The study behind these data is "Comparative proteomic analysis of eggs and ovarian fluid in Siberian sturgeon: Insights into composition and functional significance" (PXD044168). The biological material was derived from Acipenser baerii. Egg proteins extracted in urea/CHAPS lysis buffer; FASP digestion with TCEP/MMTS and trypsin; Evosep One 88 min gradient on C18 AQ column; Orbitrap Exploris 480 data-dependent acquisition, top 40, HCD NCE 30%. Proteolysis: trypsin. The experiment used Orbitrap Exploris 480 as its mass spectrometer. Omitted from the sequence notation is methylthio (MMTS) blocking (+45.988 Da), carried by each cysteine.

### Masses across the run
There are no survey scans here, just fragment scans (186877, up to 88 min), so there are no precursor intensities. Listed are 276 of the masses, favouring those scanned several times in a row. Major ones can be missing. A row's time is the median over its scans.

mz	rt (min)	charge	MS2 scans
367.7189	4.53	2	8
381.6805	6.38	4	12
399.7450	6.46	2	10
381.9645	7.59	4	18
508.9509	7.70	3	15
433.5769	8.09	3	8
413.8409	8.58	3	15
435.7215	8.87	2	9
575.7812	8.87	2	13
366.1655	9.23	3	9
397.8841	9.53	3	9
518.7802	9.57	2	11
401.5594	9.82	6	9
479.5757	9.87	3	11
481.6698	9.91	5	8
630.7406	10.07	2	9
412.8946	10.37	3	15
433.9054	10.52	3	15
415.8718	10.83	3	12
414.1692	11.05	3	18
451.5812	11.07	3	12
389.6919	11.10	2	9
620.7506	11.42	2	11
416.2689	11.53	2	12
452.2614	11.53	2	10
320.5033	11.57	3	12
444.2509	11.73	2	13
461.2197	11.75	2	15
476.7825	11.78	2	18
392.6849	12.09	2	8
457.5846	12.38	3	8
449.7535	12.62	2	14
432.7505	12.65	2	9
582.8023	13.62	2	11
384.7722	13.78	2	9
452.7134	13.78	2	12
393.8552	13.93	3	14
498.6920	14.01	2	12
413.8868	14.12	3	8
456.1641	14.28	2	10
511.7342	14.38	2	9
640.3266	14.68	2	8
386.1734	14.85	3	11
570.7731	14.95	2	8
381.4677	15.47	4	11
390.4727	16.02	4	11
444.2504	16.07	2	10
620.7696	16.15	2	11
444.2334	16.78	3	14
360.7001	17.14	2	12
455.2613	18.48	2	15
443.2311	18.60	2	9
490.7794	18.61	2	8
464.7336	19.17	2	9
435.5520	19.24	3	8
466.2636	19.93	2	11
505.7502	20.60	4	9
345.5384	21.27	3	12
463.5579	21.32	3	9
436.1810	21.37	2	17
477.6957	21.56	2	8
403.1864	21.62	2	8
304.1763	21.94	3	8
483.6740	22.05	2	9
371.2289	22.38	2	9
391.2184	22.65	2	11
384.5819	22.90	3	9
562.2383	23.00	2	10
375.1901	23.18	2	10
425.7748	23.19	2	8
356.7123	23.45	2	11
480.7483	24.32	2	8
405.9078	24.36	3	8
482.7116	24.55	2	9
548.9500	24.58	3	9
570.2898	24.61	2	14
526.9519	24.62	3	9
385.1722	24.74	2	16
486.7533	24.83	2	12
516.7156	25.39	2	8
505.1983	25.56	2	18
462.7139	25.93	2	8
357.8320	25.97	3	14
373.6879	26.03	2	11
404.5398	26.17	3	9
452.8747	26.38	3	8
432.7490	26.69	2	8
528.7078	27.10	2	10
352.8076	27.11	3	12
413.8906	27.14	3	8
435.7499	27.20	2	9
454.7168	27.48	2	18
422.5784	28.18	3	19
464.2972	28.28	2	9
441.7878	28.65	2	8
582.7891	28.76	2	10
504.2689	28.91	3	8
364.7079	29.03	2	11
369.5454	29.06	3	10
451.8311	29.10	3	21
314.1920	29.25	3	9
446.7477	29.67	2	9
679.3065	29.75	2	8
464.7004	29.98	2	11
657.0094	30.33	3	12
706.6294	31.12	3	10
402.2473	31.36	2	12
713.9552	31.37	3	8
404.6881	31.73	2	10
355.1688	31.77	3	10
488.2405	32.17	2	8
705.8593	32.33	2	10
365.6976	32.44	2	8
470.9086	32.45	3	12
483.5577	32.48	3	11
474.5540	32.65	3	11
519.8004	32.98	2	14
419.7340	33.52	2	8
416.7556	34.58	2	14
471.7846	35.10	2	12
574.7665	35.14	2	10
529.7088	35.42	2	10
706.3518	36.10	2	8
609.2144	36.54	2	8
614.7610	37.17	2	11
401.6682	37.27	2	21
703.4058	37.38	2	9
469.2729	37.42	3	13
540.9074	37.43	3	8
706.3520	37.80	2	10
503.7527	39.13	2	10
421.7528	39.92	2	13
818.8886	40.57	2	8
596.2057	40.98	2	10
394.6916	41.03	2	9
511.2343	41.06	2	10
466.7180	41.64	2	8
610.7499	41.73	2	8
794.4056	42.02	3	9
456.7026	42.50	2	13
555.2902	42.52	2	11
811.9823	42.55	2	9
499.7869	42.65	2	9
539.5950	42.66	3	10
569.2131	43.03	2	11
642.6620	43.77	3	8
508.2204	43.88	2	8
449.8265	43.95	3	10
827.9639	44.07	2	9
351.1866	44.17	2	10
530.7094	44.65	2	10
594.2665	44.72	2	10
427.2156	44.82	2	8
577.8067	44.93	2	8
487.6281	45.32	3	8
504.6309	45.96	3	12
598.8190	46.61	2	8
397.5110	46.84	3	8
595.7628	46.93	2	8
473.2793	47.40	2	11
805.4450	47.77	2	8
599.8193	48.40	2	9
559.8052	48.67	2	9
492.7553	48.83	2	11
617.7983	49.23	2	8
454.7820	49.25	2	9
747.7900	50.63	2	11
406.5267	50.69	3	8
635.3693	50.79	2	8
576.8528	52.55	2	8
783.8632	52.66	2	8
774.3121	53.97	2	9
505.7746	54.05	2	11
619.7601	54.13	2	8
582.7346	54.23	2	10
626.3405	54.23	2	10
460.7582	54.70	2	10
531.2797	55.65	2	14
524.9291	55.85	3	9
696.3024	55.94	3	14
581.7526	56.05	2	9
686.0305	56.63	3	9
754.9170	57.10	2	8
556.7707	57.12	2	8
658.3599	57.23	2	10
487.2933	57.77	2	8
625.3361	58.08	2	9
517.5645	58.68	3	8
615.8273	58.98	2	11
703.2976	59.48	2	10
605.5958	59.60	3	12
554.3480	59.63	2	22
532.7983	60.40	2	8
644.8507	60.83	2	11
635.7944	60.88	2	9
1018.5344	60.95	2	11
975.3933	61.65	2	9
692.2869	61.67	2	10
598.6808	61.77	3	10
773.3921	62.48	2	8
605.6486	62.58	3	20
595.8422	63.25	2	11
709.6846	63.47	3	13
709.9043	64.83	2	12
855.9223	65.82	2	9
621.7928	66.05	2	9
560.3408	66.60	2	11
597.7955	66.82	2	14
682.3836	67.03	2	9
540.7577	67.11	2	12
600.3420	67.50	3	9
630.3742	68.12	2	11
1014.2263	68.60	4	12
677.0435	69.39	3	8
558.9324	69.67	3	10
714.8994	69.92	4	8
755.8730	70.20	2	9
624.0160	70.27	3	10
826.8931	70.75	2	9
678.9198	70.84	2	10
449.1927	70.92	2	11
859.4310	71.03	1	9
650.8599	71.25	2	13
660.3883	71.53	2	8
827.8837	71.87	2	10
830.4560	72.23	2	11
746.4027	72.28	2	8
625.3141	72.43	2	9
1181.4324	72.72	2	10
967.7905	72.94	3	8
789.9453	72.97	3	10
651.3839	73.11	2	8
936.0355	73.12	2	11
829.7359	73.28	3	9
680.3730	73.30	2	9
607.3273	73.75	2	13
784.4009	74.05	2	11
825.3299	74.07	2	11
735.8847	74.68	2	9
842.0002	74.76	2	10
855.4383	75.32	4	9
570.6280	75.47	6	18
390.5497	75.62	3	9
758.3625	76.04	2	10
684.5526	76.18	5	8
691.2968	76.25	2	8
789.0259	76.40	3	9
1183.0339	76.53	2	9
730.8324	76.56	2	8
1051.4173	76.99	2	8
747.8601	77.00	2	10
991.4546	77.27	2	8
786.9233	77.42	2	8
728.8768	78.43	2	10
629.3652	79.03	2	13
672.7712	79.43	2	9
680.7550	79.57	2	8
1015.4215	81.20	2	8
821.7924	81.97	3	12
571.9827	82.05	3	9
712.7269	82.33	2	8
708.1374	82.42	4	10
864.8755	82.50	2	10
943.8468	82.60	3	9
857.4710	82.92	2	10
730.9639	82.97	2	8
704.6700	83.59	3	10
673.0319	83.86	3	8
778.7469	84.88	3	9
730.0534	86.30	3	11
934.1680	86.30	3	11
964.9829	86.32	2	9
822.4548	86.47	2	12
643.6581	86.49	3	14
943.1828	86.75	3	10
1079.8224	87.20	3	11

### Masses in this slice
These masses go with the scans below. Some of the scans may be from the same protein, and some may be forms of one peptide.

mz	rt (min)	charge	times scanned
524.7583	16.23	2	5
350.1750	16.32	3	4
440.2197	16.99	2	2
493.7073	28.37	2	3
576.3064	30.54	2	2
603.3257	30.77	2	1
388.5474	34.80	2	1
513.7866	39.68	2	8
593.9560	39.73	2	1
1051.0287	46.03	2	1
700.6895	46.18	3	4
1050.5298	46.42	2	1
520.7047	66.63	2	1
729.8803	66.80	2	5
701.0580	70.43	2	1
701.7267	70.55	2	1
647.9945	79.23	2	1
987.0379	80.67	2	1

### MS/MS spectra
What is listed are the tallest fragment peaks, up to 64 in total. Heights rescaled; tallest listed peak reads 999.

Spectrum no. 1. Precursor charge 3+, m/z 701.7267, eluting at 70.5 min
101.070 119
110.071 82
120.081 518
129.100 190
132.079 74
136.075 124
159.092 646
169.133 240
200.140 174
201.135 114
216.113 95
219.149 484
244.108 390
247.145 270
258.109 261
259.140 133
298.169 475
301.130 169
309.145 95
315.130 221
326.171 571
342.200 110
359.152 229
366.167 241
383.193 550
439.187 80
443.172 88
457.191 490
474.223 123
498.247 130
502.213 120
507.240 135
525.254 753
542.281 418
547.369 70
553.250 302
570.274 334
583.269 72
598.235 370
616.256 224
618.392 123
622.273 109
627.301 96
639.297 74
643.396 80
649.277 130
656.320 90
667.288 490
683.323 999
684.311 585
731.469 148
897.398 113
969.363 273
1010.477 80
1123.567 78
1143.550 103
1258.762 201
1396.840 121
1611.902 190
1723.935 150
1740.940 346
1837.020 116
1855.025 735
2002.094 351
Candidate peptides:
* VFIESEHSVDLLLETLKK selected as M+3, probability 75%
* none of these, probability 25%
Peak identities: y5 at 618.392 | y6 at 731.469 | y11 at 1258.762 | y14 at 1611.902 | y15 at 1740.940 | b2 at 247.145 | b10 at 1143.550 | y15-NH3 at 1723.935 | y16-NH3 at 1837.020 | a2 at 219.149 | imm H at 110.071 | imm F at 120.081

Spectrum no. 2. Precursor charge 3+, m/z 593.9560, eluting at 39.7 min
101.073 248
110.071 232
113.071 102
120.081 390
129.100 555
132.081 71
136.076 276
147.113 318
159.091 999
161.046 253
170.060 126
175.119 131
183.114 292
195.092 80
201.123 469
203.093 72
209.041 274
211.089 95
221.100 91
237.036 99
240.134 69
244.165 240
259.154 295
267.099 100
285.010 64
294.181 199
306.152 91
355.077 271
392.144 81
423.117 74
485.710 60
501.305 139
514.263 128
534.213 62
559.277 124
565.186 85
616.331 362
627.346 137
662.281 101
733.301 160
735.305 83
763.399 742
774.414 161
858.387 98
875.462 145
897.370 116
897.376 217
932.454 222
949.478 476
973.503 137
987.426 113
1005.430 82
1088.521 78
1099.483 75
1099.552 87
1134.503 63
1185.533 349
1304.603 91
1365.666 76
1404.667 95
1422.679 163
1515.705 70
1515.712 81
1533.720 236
Candidate peptides:
* EVQGHESHTFLGYFK selected as M+1, probability 99%
Peak identities: y1 at 147.113 | y2 at 294.181 | y4 at 514.263 | y5 at 627.346 | y6 at 774.414 | y7 at 875.462 | y9 at 1099.552 | y11 at 1365.666 | y12 at 1422.679 | b9 at 1005.430 | y12-H2O at 1404.667 | y13-NH3 at 1533.720 | b6-H2O at 662.281 | b9-H2O at 987.426 | b10-H2O at 1134.503 | b12-H2O at 1304.603 | a2 at 201.123 | imm H at 110.071 | imm F at 120.081 | imm Y at 136.076

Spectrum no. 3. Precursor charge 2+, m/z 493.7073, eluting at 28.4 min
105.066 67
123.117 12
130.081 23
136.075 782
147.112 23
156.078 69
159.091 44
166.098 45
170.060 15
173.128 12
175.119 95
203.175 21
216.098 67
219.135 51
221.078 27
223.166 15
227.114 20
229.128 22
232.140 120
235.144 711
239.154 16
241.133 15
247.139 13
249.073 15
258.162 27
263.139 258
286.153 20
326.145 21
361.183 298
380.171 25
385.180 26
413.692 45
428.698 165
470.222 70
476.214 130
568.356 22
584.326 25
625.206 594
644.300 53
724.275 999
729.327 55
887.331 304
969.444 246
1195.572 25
Candidate peptides:
* VYVCDEGR, probability 99%
Peak identities: y1 at 175.119 | y2 at 232.140 | y3 at 361.183 | y4 at 476.214 | y5 at 625.206 | y6 at 724.275 | y7 at 887.331 | b2 at 263.139 | a2 at 235.144 | internal-VC-CO at 221.078 | internal-VC at 249.073 | imm Y at 136.075

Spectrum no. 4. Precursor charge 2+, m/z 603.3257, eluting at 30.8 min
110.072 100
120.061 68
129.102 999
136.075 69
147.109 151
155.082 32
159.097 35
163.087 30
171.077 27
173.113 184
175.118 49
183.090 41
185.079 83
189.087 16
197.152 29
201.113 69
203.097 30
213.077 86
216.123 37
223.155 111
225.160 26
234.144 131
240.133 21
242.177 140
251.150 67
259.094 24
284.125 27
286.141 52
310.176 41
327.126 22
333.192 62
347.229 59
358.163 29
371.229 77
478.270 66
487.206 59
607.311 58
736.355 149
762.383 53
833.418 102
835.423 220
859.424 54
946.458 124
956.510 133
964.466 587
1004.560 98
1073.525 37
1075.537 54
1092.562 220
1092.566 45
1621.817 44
Candidate peptides:
* LKEVEEMLSK, probability 99%
Peak identities: y2 at 234.144 | y3 at 347.229 | y4 at 478.270 | y5 at 607.311 | y6 at 736.355 | y7 at 835.423 | y8 at 964.466 | y9 at 1092.562 | b3 at 371.229 | b7 at 859.424 | y1-H2O at 129.102 | y8-H2O at 946.458 | y9-NH3 at 1075.537 | b2-NH3 at 225.160 | internal-EVE at 358.163 | internal-EVEE at 487.206

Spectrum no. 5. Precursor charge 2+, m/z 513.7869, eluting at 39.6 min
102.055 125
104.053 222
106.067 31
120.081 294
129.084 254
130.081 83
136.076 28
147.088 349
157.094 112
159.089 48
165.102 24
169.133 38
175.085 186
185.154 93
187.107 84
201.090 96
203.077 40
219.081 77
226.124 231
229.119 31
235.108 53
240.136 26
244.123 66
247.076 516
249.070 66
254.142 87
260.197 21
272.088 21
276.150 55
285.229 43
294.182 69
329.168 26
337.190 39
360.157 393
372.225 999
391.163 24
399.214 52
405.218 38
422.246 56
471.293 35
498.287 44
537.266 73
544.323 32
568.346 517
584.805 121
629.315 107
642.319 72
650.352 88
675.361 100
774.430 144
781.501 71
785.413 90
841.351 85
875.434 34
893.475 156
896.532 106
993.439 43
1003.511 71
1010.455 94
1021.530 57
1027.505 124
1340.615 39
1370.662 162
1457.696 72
Candidate peptides:
* MDLVPVPQK, probability 98%
Peak identities: y3 at 372.225 | y4 at 471.293 | y5 at 568.346 | b2 at 247.076 | b3 at 360.157 | a2 at 219.081 | internal-PVP at 294.182 | imm M at 104.053

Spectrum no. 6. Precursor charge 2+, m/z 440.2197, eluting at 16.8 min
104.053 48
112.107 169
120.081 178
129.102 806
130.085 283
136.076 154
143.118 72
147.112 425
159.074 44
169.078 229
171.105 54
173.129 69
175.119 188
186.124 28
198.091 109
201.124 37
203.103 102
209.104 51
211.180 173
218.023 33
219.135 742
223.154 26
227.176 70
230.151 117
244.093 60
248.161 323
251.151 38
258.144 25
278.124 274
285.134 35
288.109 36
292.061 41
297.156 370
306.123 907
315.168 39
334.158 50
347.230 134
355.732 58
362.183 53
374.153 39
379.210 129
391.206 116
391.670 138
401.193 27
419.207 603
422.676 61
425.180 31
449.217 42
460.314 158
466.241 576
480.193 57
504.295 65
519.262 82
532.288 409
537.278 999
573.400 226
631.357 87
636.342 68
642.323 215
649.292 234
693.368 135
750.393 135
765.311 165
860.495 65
Candidate peptides:
* EGGVASGFR, probability 99%
Peak identities: y1 at 175.119 | y3 at 379.210 | y4 at 466.241 | y5 at 537.278 | y6 at 636.342 | y7 at 693.368 | y8 at 750.393 | b3 at 244.093 | y3-NH3 at 362.183 | y4-NH3 at 449.217 | y5-H2O at 519.262 | a2 at 159.074 | internal-VAS at 258.144 | internal-GVAS at 315.168 | imm F at 120.081

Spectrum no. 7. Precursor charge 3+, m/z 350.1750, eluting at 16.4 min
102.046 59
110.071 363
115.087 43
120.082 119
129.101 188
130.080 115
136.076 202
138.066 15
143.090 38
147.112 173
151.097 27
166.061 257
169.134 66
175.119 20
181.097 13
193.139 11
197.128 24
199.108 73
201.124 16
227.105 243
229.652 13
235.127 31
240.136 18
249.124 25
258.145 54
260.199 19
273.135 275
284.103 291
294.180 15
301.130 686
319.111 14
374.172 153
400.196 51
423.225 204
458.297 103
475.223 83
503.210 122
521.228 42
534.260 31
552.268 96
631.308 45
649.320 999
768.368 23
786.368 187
Candidate peptides:
* VYHPEFEK, probability 99%
Peak identities: y1 at 147.112 | y3 at 423.225 | y4 at 552.268 | y5 at 649.320 | y6 at 786.368 | y7++ at 475.223 | b3 at 400.196 | y1-H2O at 129.101 | y2-H2O at 258.145 | y4-H2O at 534.260 | y5-H2O at 631.308 | y6-H2O at 768.368 | internal-YH-CO at 273.135 | internal-YH at 301.130 | internal-PEF at 374.172 | internal-PEFE at 503.210 | imm H at 110.071 | imm F at 120.082 | imm Y at 136.076

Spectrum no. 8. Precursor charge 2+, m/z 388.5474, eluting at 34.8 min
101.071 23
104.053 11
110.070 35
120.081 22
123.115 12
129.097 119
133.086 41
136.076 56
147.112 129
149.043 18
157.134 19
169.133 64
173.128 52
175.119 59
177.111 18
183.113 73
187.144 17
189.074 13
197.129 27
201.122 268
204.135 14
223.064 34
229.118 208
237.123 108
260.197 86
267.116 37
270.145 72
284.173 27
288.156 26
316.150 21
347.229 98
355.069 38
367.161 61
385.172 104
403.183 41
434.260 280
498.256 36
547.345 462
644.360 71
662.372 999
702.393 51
Candidate peptides: unknown

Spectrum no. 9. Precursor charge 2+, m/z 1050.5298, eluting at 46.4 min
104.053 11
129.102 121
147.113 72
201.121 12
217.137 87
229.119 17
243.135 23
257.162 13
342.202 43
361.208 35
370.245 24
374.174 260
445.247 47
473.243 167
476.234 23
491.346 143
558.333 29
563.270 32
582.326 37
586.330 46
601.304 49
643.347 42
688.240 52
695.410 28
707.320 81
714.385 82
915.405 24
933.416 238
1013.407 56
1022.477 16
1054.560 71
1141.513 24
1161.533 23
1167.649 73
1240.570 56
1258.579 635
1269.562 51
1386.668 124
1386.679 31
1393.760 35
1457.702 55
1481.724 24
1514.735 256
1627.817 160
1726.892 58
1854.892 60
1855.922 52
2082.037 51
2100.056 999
Candidate peptides:
* MLEVLGAKPDLPEGSSDDVK, probability 99%
Peak identities: y1 at 147.113 | y3 at 361.208 | y4 at 476.234 | y5 at 563.270 | y7 at 707.320 | y9 at 933.416 | y11 at 1161.533 | y12 at 1258.579 | y13 at 1386.679 | y14 at 1457.702 | y15 at 1514.735 | y16 at 1627.817 | y17 at 1726.892 | y18 at 1855.922 | b3 at 374.174 | b4 at 473.243 | b5 at 586.330 | b6 at 643.347 | b7 at 714.385 | b10 at 1054.560 | b11 at 1167.649 | b18 at 1854.892 | y1-H2O at 129.102 | y9-H2O at 915.405 | y12-H2O at 1240.570 | a2 at 217.137 | a4 at 445.247 | a5 at 558.333 | precursor at 2100.056 | internal-EV at 229.119 | internal-LE at 243.135 | internal-GAK at 257.162 | internal-LEV at 342.202 | internal-LGAK at 370.245 | imm M at 104.053

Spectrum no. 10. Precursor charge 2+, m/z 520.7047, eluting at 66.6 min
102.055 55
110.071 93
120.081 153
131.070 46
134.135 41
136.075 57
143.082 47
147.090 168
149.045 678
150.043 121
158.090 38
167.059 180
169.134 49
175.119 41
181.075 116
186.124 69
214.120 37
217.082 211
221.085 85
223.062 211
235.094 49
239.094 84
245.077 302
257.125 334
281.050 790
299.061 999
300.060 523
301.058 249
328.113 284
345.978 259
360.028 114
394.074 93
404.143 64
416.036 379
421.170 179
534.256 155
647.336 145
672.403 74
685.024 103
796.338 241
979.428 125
Candidate peptides:
* DECLLPCR, probability 99%
Peak identities: y1 at 175.119 | y3 at 421.170 | y4 at 534.256 | y5 at 647.336 | y6 at 796.338 | b2 at 245.077 | b3 at 394.074 | y1-NH3 at 158.090 | y3-NH3 at 404.143 | a2 at 217.082 | imm E at 102.055

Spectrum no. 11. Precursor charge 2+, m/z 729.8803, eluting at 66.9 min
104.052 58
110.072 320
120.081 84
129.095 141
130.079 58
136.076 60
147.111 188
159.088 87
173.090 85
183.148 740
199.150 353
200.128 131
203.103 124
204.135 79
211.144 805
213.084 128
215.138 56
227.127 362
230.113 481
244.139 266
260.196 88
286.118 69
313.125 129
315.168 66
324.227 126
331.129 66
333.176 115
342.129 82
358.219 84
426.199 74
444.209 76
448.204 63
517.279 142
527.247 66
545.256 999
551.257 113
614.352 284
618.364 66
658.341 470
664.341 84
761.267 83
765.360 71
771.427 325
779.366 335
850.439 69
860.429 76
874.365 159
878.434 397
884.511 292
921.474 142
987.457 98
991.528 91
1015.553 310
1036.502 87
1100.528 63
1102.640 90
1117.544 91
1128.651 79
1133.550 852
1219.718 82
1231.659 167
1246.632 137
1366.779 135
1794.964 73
Candidate peptides:
* GDASLMLILPDEGK, probability 99%
Peak identities: y1 at 147.111 | y2 at 204.135 | y3 at 333.176 | y4 at 448.204 | y5 at 545.256 | y6 at 658.341 | y7 at 771.427 | y8 at 884.511 | y9 at 1015.553 | b4 at 331.129 | b5 at 444.209 | y3-H2O at 315.168 | y5-H2O at 527.247 | b5-H2O at 426.199 | internal-ILP at 324.227 | internal-PDE at 342.129 | imm M at 104.052

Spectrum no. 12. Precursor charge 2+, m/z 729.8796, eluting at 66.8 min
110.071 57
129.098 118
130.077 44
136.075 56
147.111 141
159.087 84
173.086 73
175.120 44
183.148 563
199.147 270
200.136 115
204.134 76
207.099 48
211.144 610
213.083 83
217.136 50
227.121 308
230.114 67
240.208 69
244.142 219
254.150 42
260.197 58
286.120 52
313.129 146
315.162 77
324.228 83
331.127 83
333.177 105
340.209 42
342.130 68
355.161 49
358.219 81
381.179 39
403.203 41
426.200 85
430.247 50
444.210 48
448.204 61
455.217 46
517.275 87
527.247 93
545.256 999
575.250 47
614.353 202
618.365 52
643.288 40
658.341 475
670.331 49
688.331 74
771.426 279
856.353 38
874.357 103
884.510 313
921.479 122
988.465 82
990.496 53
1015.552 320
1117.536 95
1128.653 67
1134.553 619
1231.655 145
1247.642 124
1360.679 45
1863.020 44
Same precursor as scan 11 and at about the same time. Recurring here: that scan's y2, y3, y4, y5, y6, y7, y8 and y9.
Candidate peptides:
* GDASLMLILPDEGK, probability 99%
Peak identities: y1 at 147.111 | y2 at 204.134 | y3 at 333.177 | y4 at 448.204 | y5 at 545.256 | y6 at 658.341 | y7 at 771.426 | y8 at 884.510 | y9 at 1015.552 | b4 at 331.127 | b5 at 444.210 | b6 at 575.250 | b7 at 688.331 | y3-H2O at 315.162 | y5-H2O at 527.247 | b5-H2O at 426.200 | b7-H2O at 670.331 | internal-ILP at 324.228 | internal-PDE at 342.130 | internal-LML at 358.219 | internal-ASLM at 403.203 | internal-LPDE at 455.217

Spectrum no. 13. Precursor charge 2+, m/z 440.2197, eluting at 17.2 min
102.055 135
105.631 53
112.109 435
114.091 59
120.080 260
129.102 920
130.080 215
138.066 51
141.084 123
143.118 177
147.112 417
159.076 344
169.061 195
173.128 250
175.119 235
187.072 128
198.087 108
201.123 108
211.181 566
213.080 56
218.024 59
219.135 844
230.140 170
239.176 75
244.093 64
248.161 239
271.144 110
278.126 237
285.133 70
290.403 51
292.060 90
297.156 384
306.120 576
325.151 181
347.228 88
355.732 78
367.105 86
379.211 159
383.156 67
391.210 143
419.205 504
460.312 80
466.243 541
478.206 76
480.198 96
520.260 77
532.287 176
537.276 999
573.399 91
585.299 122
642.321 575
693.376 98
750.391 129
Same precursor as scan 6 and at about the same time. The peaks in common include scan 6's b3, y1, y3, y4, y5, y7 and y8.
Candidate peptides:
* EGGVASGFR, probability 99%
Peak identities: y1 at 175.119 | y3 at 379.211 | y4 at 466.243 | y5 at 537.276 | y7 at 693.376 | y8 at 750.391 | b2 at 187.072 | b3 at 244.093 | y5-NH3 at 520.260 | b2-H2O at 169.061 | b4-H2O at 325.151 | a1 at 102.055 | a2 at 159.076 | imm F at 120.080

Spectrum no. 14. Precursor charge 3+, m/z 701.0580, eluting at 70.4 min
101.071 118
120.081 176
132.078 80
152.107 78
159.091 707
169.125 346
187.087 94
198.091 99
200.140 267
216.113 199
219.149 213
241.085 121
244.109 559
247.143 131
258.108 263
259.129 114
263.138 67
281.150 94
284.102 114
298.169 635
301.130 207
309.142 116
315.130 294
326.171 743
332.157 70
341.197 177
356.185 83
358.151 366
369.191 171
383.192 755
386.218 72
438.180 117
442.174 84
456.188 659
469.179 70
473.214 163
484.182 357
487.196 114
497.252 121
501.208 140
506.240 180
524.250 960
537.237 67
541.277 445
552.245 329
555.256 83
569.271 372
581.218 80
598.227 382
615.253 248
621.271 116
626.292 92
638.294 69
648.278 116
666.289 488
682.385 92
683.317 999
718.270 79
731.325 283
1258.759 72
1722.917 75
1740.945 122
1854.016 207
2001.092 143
Candidate peptides:
* VFIESEHSVDLLLETLKK selected as M+1, probability 30%
* none of these, probability 70%
Peak identities: y11 at 1258.759 | y15 at 1740.945 | y16 at 1854.016 | y17 at 2001.092 | b2 at 247.143 | y15-H2O at 1722.917 | a2 at 219.149 | imm F at 120.081

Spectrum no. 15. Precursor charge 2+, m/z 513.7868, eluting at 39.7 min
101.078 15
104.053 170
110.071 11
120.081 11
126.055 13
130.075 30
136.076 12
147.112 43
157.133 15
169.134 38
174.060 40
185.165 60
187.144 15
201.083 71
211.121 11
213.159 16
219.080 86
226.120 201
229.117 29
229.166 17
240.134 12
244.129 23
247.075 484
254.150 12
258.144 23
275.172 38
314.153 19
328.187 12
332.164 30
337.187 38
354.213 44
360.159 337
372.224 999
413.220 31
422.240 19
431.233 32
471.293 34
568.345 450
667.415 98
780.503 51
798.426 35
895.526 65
Same precursor as scan 5 and at about the same time. Shared peaks include scan 5's b2, b3, y3, y4 and y5.
Candidate peptides:
* MDLVPVPQK, probability 99%
Peak identities: y1 at 147.112 | y2 at 275.172 | y3 at 372.224 | y4 at 471.293 | y5 at 568.345 | y6 at 667.415 | y7 at 780.503 | y8 at 895.526 | b2 at 247.075 | b3 at 360.159 | y2-NH3 at 258.144 | y3-H2O at 354.213 | a2 at 219.080 | a3 at 332.164 | internal-LV-CO at 185.165 | internal-LV at 213.159 | internal-PQ at 226.120 | internal-DL at 229.117 | internal-DLV at 328.187 | internal-PVPQ at 422.240 | imm M at 104.053

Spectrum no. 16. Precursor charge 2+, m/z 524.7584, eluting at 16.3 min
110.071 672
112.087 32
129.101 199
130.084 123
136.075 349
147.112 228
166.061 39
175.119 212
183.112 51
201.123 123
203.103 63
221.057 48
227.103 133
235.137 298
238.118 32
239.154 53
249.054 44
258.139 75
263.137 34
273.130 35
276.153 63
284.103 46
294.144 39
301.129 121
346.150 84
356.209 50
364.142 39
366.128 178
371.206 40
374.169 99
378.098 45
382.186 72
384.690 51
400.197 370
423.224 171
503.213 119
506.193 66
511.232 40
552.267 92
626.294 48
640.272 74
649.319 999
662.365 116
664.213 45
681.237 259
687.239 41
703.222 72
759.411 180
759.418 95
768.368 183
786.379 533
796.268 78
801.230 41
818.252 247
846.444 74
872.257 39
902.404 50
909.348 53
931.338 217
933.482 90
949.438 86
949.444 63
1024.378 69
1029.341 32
The same neutral mass as scan 7, at another charge and at about the same time. Recurring here: that scan's b3, y1, y3, y4, y5 and y6.
Candidate peptides:
* VYHPEFEK, probability 99%
Peak identities: y1 at 147.112 | y2 at 276.153 | y3 at 423.224 | y4 at 552.267 | y5 at 649.319 | y6 at 786.379 | y7 at 949.444 | b2 at 263.137 | b3 at 400.197 | b5 at 626.294 | b7 at 902.404 | y1-H2O at 129.101 | y1-NH3 at 130.084 | y6-H2O at 768.368 | y6-H2O++ at 384.690 | b3-H2O at 382.186 | internal-PE at 227.103 | internal-YH at 301.129 | internal-PEF at 374.169 | internal-PEFE at 503.213 | internal-HPEF at 511.232 | imm H at 110.071 | imm Y at 136.075

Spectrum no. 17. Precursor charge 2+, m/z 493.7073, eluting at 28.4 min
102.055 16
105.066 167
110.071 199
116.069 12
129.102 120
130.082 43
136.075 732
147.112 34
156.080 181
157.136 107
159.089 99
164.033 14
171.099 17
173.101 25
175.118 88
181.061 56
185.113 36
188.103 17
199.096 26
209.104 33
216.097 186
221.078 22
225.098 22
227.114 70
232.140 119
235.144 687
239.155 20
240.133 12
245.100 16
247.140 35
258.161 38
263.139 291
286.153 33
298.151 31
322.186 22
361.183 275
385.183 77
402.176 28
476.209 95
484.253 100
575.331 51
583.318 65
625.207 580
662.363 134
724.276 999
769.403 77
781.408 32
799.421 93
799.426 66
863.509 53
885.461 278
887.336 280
The same precursor as scan 3 and at about the same time. Shared peaks include that scan's b2, y1, y2, y3, y4, y5, y6 and y7.
Candidate peptides:
* VYVCDEGR, probability 99%
Peak identities: y1 at 175.118 | y2 at 232.140 | y3 at 361.183 | y4 at 476.209 | y5 at 625.207 | y6 at 724.276 | y7 at 887.336 | b2 at 263.139 | a2 at 235.144 | imm E at 102.055 | imm Y at 136.075

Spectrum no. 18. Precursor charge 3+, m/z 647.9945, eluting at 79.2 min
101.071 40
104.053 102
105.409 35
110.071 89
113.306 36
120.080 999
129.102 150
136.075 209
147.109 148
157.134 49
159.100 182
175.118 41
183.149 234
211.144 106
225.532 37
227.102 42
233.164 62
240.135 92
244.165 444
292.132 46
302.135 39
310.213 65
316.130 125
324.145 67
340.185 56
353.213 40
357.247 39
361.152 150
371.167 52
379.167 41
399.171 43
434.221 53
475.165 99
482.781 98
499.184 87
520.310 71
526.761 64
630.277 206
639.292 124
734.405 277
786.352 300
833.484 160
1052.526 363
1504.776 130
Candidate peptides:
* WHDSLFFSSVDVYLPK selected as M+2, probability 99%
Peak identities: y2 at 244.165 | y3 at 357.247 | y4 at 520.310 | y6 at 734.405 | y7 at 833.484 | b2 at 324.145 | b5 at 639.292 | b6 at 786.352 | y1-H2O at 129.102 | internal-LP-CO at 183.149 | internal-LP at 211.144 | internal-SVD at 302.135 | imm H at 110.071 | imm F at 120.080 | imm Y at 136.075

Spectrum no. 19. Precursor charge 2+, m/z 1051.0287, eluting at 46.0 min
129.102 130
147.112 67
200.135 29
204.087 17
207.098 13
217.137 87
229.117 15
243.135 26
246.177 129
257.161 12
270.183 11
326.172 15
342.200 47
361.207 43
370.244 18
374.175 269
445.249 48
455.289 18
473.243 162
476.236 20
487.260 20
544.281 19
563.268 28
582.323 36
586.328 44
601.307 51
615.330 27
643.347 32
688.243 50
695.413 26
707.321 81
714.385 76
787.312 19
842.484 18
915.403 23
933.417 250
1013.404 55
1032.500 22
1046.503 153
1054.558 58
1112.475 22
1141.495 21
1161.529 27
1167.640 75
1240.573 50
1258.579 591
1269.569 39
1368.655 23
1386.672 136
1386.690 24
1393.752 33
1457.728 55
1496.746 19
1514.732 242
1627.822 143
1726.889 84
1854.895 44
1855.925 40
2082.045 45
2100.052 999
Candidate peptides:
* MLEVLGAKPDLPEGSSDDVK selected as M+1, probability 99%
Peak identities: y1 at 147.112 | y3 at 361.207 | y4 at 476.236 | y5 at 563.268 | y7 at 707.321 | y9 at 933.417 | y10 at 1046.503 | y11 at 1161.529 | y12 at 1258.579 | y13 at 1386.672 | y14 at 1457.728 | y15 at 1514.732 | y16 at 1627.822 | y17 at 1726.889 | y18 at 1855.925 | b3 at 374.175 | b4 at 473.243 | b5 at 586.328 | b6 at 643.347 | b7 at 714.385 | b8 at 842.484 | b10 at 1054.558 | b11 at 1167.640 | b13 at 1393.752 | b18 at 1854.895 | y1-H2O at 129.102 | y9-H2O at 915.403 | y12-H2O at 1240.573 | y13-H2O at 1368.655 | a2 at 217.137 | a4 at 445.249 | precursor at 2100.052 | internal-EV at 229.117 | internal-LE at 243.135 | internal-GAK at 257.161 | internal-VLG at 270.183 | internal-PDL at 326.172 | internal-LEV at 342.200 | internal-LGAK at 370.244 | internal-LEVL at 455.289

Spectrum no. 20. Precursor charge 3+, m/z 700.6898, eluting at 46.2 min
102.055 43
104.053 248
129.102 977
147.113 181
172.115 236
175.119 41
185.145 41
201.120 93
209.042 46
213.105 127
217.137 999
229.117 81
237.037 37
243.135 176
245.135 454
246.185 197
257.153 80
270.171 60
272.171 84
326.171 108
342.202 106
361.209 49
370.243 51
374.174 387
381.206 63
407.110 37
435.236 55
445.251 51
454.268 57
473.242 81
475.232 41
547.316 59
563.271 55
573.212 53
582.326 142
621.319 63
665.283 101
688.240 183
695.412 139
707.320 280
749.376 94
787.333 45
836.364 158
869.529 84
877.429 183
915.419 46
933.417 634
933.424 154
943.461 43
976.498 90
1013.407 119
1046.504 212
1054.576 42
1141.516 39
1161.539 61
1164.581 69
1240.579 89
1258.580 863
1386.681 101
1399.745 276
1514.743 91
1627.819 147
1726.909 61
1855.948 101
Same neutral mass as scan 9, at another charge and at about the same time. Shared peaks include scan 9's y9, y11, y12, y13, y15, y16, y17 and y18.
Candidate peptides:
* MLEVLGAKPDLPEGSSDDVK, probability 99%
Peak identities: y1 at 147.113 | y2 at 246.185 | y3 at 361.209 | y5 at 563.271 | y7 at 707.320 | y8 at 836.364 | y9 at 933.417 | y10 at 1046.504 | y11 at 1161.539 | y12 at 1258.580 | y13 at 1386.681 | y15 at 1514.743 | y16 at 1627.819 | y17 at 1726.909 | y18 at 1855.948 | b2 at 245.135 | b3 at 374.174 | b4 at 473.242 | b10 at 1054.576 | y1-H2O at 129.102 | y9-H2O at 915.419 | y12-H2O at 1240.579 | y19-NH3++ at 976.498 | a2 at 217.137 | a4 at 445.251 | internal-EV at 229.117 | internal-LE at 243.135 | internal-PDL at 326.171 | internal-LEV at 342.202 | internal-KPDL at 454.268 | imm E at 102.055 | imm M at 104.053

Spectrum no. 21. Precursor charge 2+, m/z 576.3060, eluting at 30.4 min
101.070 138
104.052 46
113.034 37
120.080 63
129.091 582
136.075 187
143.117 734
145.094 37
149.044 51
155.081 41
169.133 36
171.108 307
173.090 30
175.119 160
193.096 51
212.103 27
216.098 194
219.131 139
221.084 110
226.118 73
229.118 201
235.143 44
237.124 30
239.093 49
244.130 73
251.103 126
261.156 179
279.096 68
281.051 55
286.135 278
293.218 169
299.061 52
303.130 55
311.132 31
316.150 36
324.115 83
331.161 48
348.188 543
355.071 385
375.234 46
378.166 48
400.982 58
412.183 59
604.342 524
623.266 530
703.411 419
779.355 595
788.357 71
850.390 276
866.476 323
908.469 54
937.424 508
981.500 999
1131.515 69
Candidate peptides:
* AVDYVQTSLR, probability 99%
Peak identities: y1 at 175.119 | y3 at 375.234 | y5 at 604.342 | y6 at 703.411 | y7 at 866.476 | y8 at 981.500 | a2 at 143.117 | internal-VDY at 378.166 | imm Q at 101.070 | imm Y at 136.075
Probable second peptide in the scan: TNSAGVGIECR (2+), giving b2 at 216.098 | b3 at 303.130 | y2 at 324.115 | y5 at 623.266 | y7 at 779.355 | y8 at 850.390 | y9 at 937.424

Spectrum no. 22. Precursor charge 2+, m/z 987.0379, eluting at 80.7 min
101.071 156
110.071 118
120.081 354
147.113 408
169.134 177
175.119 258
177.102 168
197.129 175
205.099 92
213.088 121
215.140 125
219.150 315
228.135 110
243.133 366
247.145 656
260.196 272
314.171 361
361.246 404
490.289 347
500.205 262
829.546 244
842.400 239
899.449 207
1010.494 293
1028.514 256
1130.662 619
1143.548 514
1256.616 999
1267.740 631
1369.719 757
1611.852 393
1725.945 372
Candidate peptides:
* VFIESEHSVDLLLETLK selected as M+1, probability 99%
Peak identities: y1 at 147.113 | y2 at 260.196 | y3 at 361.246 | y4 at 490.289 | y7 at 829.546 | y10 at 1130.662 | y11 at 1267.740 | y15 at 1725.945 | b2 at 247.145 | b7 at 842.400 | b9 at 1028.514 | b10 at 1143.548 | b11 at 1256.616 | b12 at 1369.719 | b14 at 1611.852 | b9-H2O at 1010.494 | a2 at 219.150 | internal-TL-H2O at 197.129 | internal-TL at 215.140 | internal-IE at 243.133 | imm H at 110.071 | imm F at 120.081

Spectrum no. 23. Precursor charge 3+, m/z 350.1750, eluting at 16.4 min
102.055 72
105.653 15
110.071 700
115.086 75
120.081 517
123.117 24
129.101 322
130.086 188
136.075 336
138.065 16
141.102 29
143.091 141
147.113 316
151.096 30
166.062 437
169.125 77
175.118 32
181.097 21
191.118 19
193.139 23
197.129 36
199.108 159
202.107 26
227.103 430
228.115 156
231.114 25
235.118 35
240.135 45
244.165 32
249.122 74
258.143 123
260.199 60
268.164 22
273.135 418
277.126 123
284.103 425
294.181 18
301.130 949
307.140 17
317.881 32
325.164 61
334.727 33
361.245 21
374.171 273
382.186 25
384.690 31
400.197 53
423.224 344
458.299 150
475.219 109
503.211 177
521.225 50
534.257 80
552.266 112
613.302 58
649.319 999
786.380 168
Same precursor as scan 7 and at about the same time. Shared peaks include scan 7's b3, y1, y3, y4, y5, y6 and y7++.
Candidate peptides:
* VYHPEFEK, probability 99%
Peak identities: y1 at 147.113 | y3 at 423.224 | y4 at 552.266 | y5 at 649.319 | y5++ at 325.164 | y6 at 786.380 | y7++ at 475.219 | b3 at 400.197 | y1-H2O at 129.101 | y1-NH3 at 130.086 | y2-H2O at 258.143 | y4-H2O at 534.257 | y6-H2O++ at 384.690 | b3-H2O at 382.186 | internal-PE-CO at 199.108 | internal-PE at 227.103 | internal-HP at 235.118 | internal-YH-CO at 273.135 | internal-YH at 301.130 | internal-PEF at 374.171 | internal-PEFE at 503.211 | imm E at 102.055 | imm H at 110.071 | imm F at 120.081 | imm Y at 136.075

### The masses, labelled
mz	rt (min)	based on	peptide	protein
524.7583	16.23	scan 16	VYHPEFEK	GSN
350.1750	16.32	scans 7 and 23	VYHPEFEK	GSN
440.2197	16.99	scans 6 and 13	EGGVASGFR	GSN
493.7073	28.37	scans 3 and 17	VYVCDEGR	GSN
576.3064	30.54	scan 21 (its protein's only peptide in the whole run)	AVDYVQTSLR	TSPAN7 (rests on one peptide)
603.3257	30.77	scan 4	LKEVEEMLSK	Serpin domain-containing protein (A0AAD8FSI5)
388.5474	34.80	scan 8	unknown	-
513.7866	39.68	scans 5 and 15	MDLVPVPQK	GSN
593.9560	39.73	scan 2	EVQGHESHTFLGYFK selected as M+1	GSN
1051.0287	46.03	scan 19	MLEVLGAKPDLPEGSSDDVK selected as M+1	GSN
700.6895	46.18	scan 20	MLEVLGAKPDLPEGSSDDVK	GSN
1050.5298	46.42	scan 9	MLEVLGAKPDLPEGSSDDVK	GSN
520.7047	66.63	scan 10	DECLLPCR	Nuclear protein localization protein 4 homolog (A0A444UQB7)
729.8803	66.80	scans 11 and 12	GDASLMLILPDEGK	Serpin domain-containing protein (A0AAD8FSI5)
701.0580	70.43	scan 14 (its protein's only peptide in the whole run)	VFIESEHSVDLLLETLKK selected as M+1 (only a guess)	ATOX1, if the peptide is right (rests on one peptide)
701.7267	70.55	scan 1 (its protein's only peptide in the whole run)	VFIESEHSVDLLLETLKK selected as M+3 (uncertain)	ATOX1, if the peptide is right (rests on one peptide)
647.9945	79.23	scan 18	WHDSLFFSSVDVYLPK selected as M+2	Serpin domain-containing protein (A0AAD8FSI5)
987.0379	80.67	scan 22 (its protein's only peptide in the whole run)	VFIESEHSVDLLLETLK selected as M+1	ATOX1 (rests on one peptide)

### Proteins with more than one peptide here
- Scans 2, 3, 5, 6, 7, 9, 13, 15, 16, 17, 19, 20 and 23: 6 peptides of Gelsolin (GSN, A0AAD8CRW3, Acipenser oxyrinchus). These scans cover residues 2-9, 24-32, 96-110, 117-125, 206-213 and 218-237 of its 738 residues.
- Scans 4, 11, 12 and 18: 3 peptides of Serpin domain-containing protein (AOXY_G33966, A0AAD8FSI5, Acipenser oxyrinchus). These scans cover residues 270-293 and 299-314 of its 418 residues.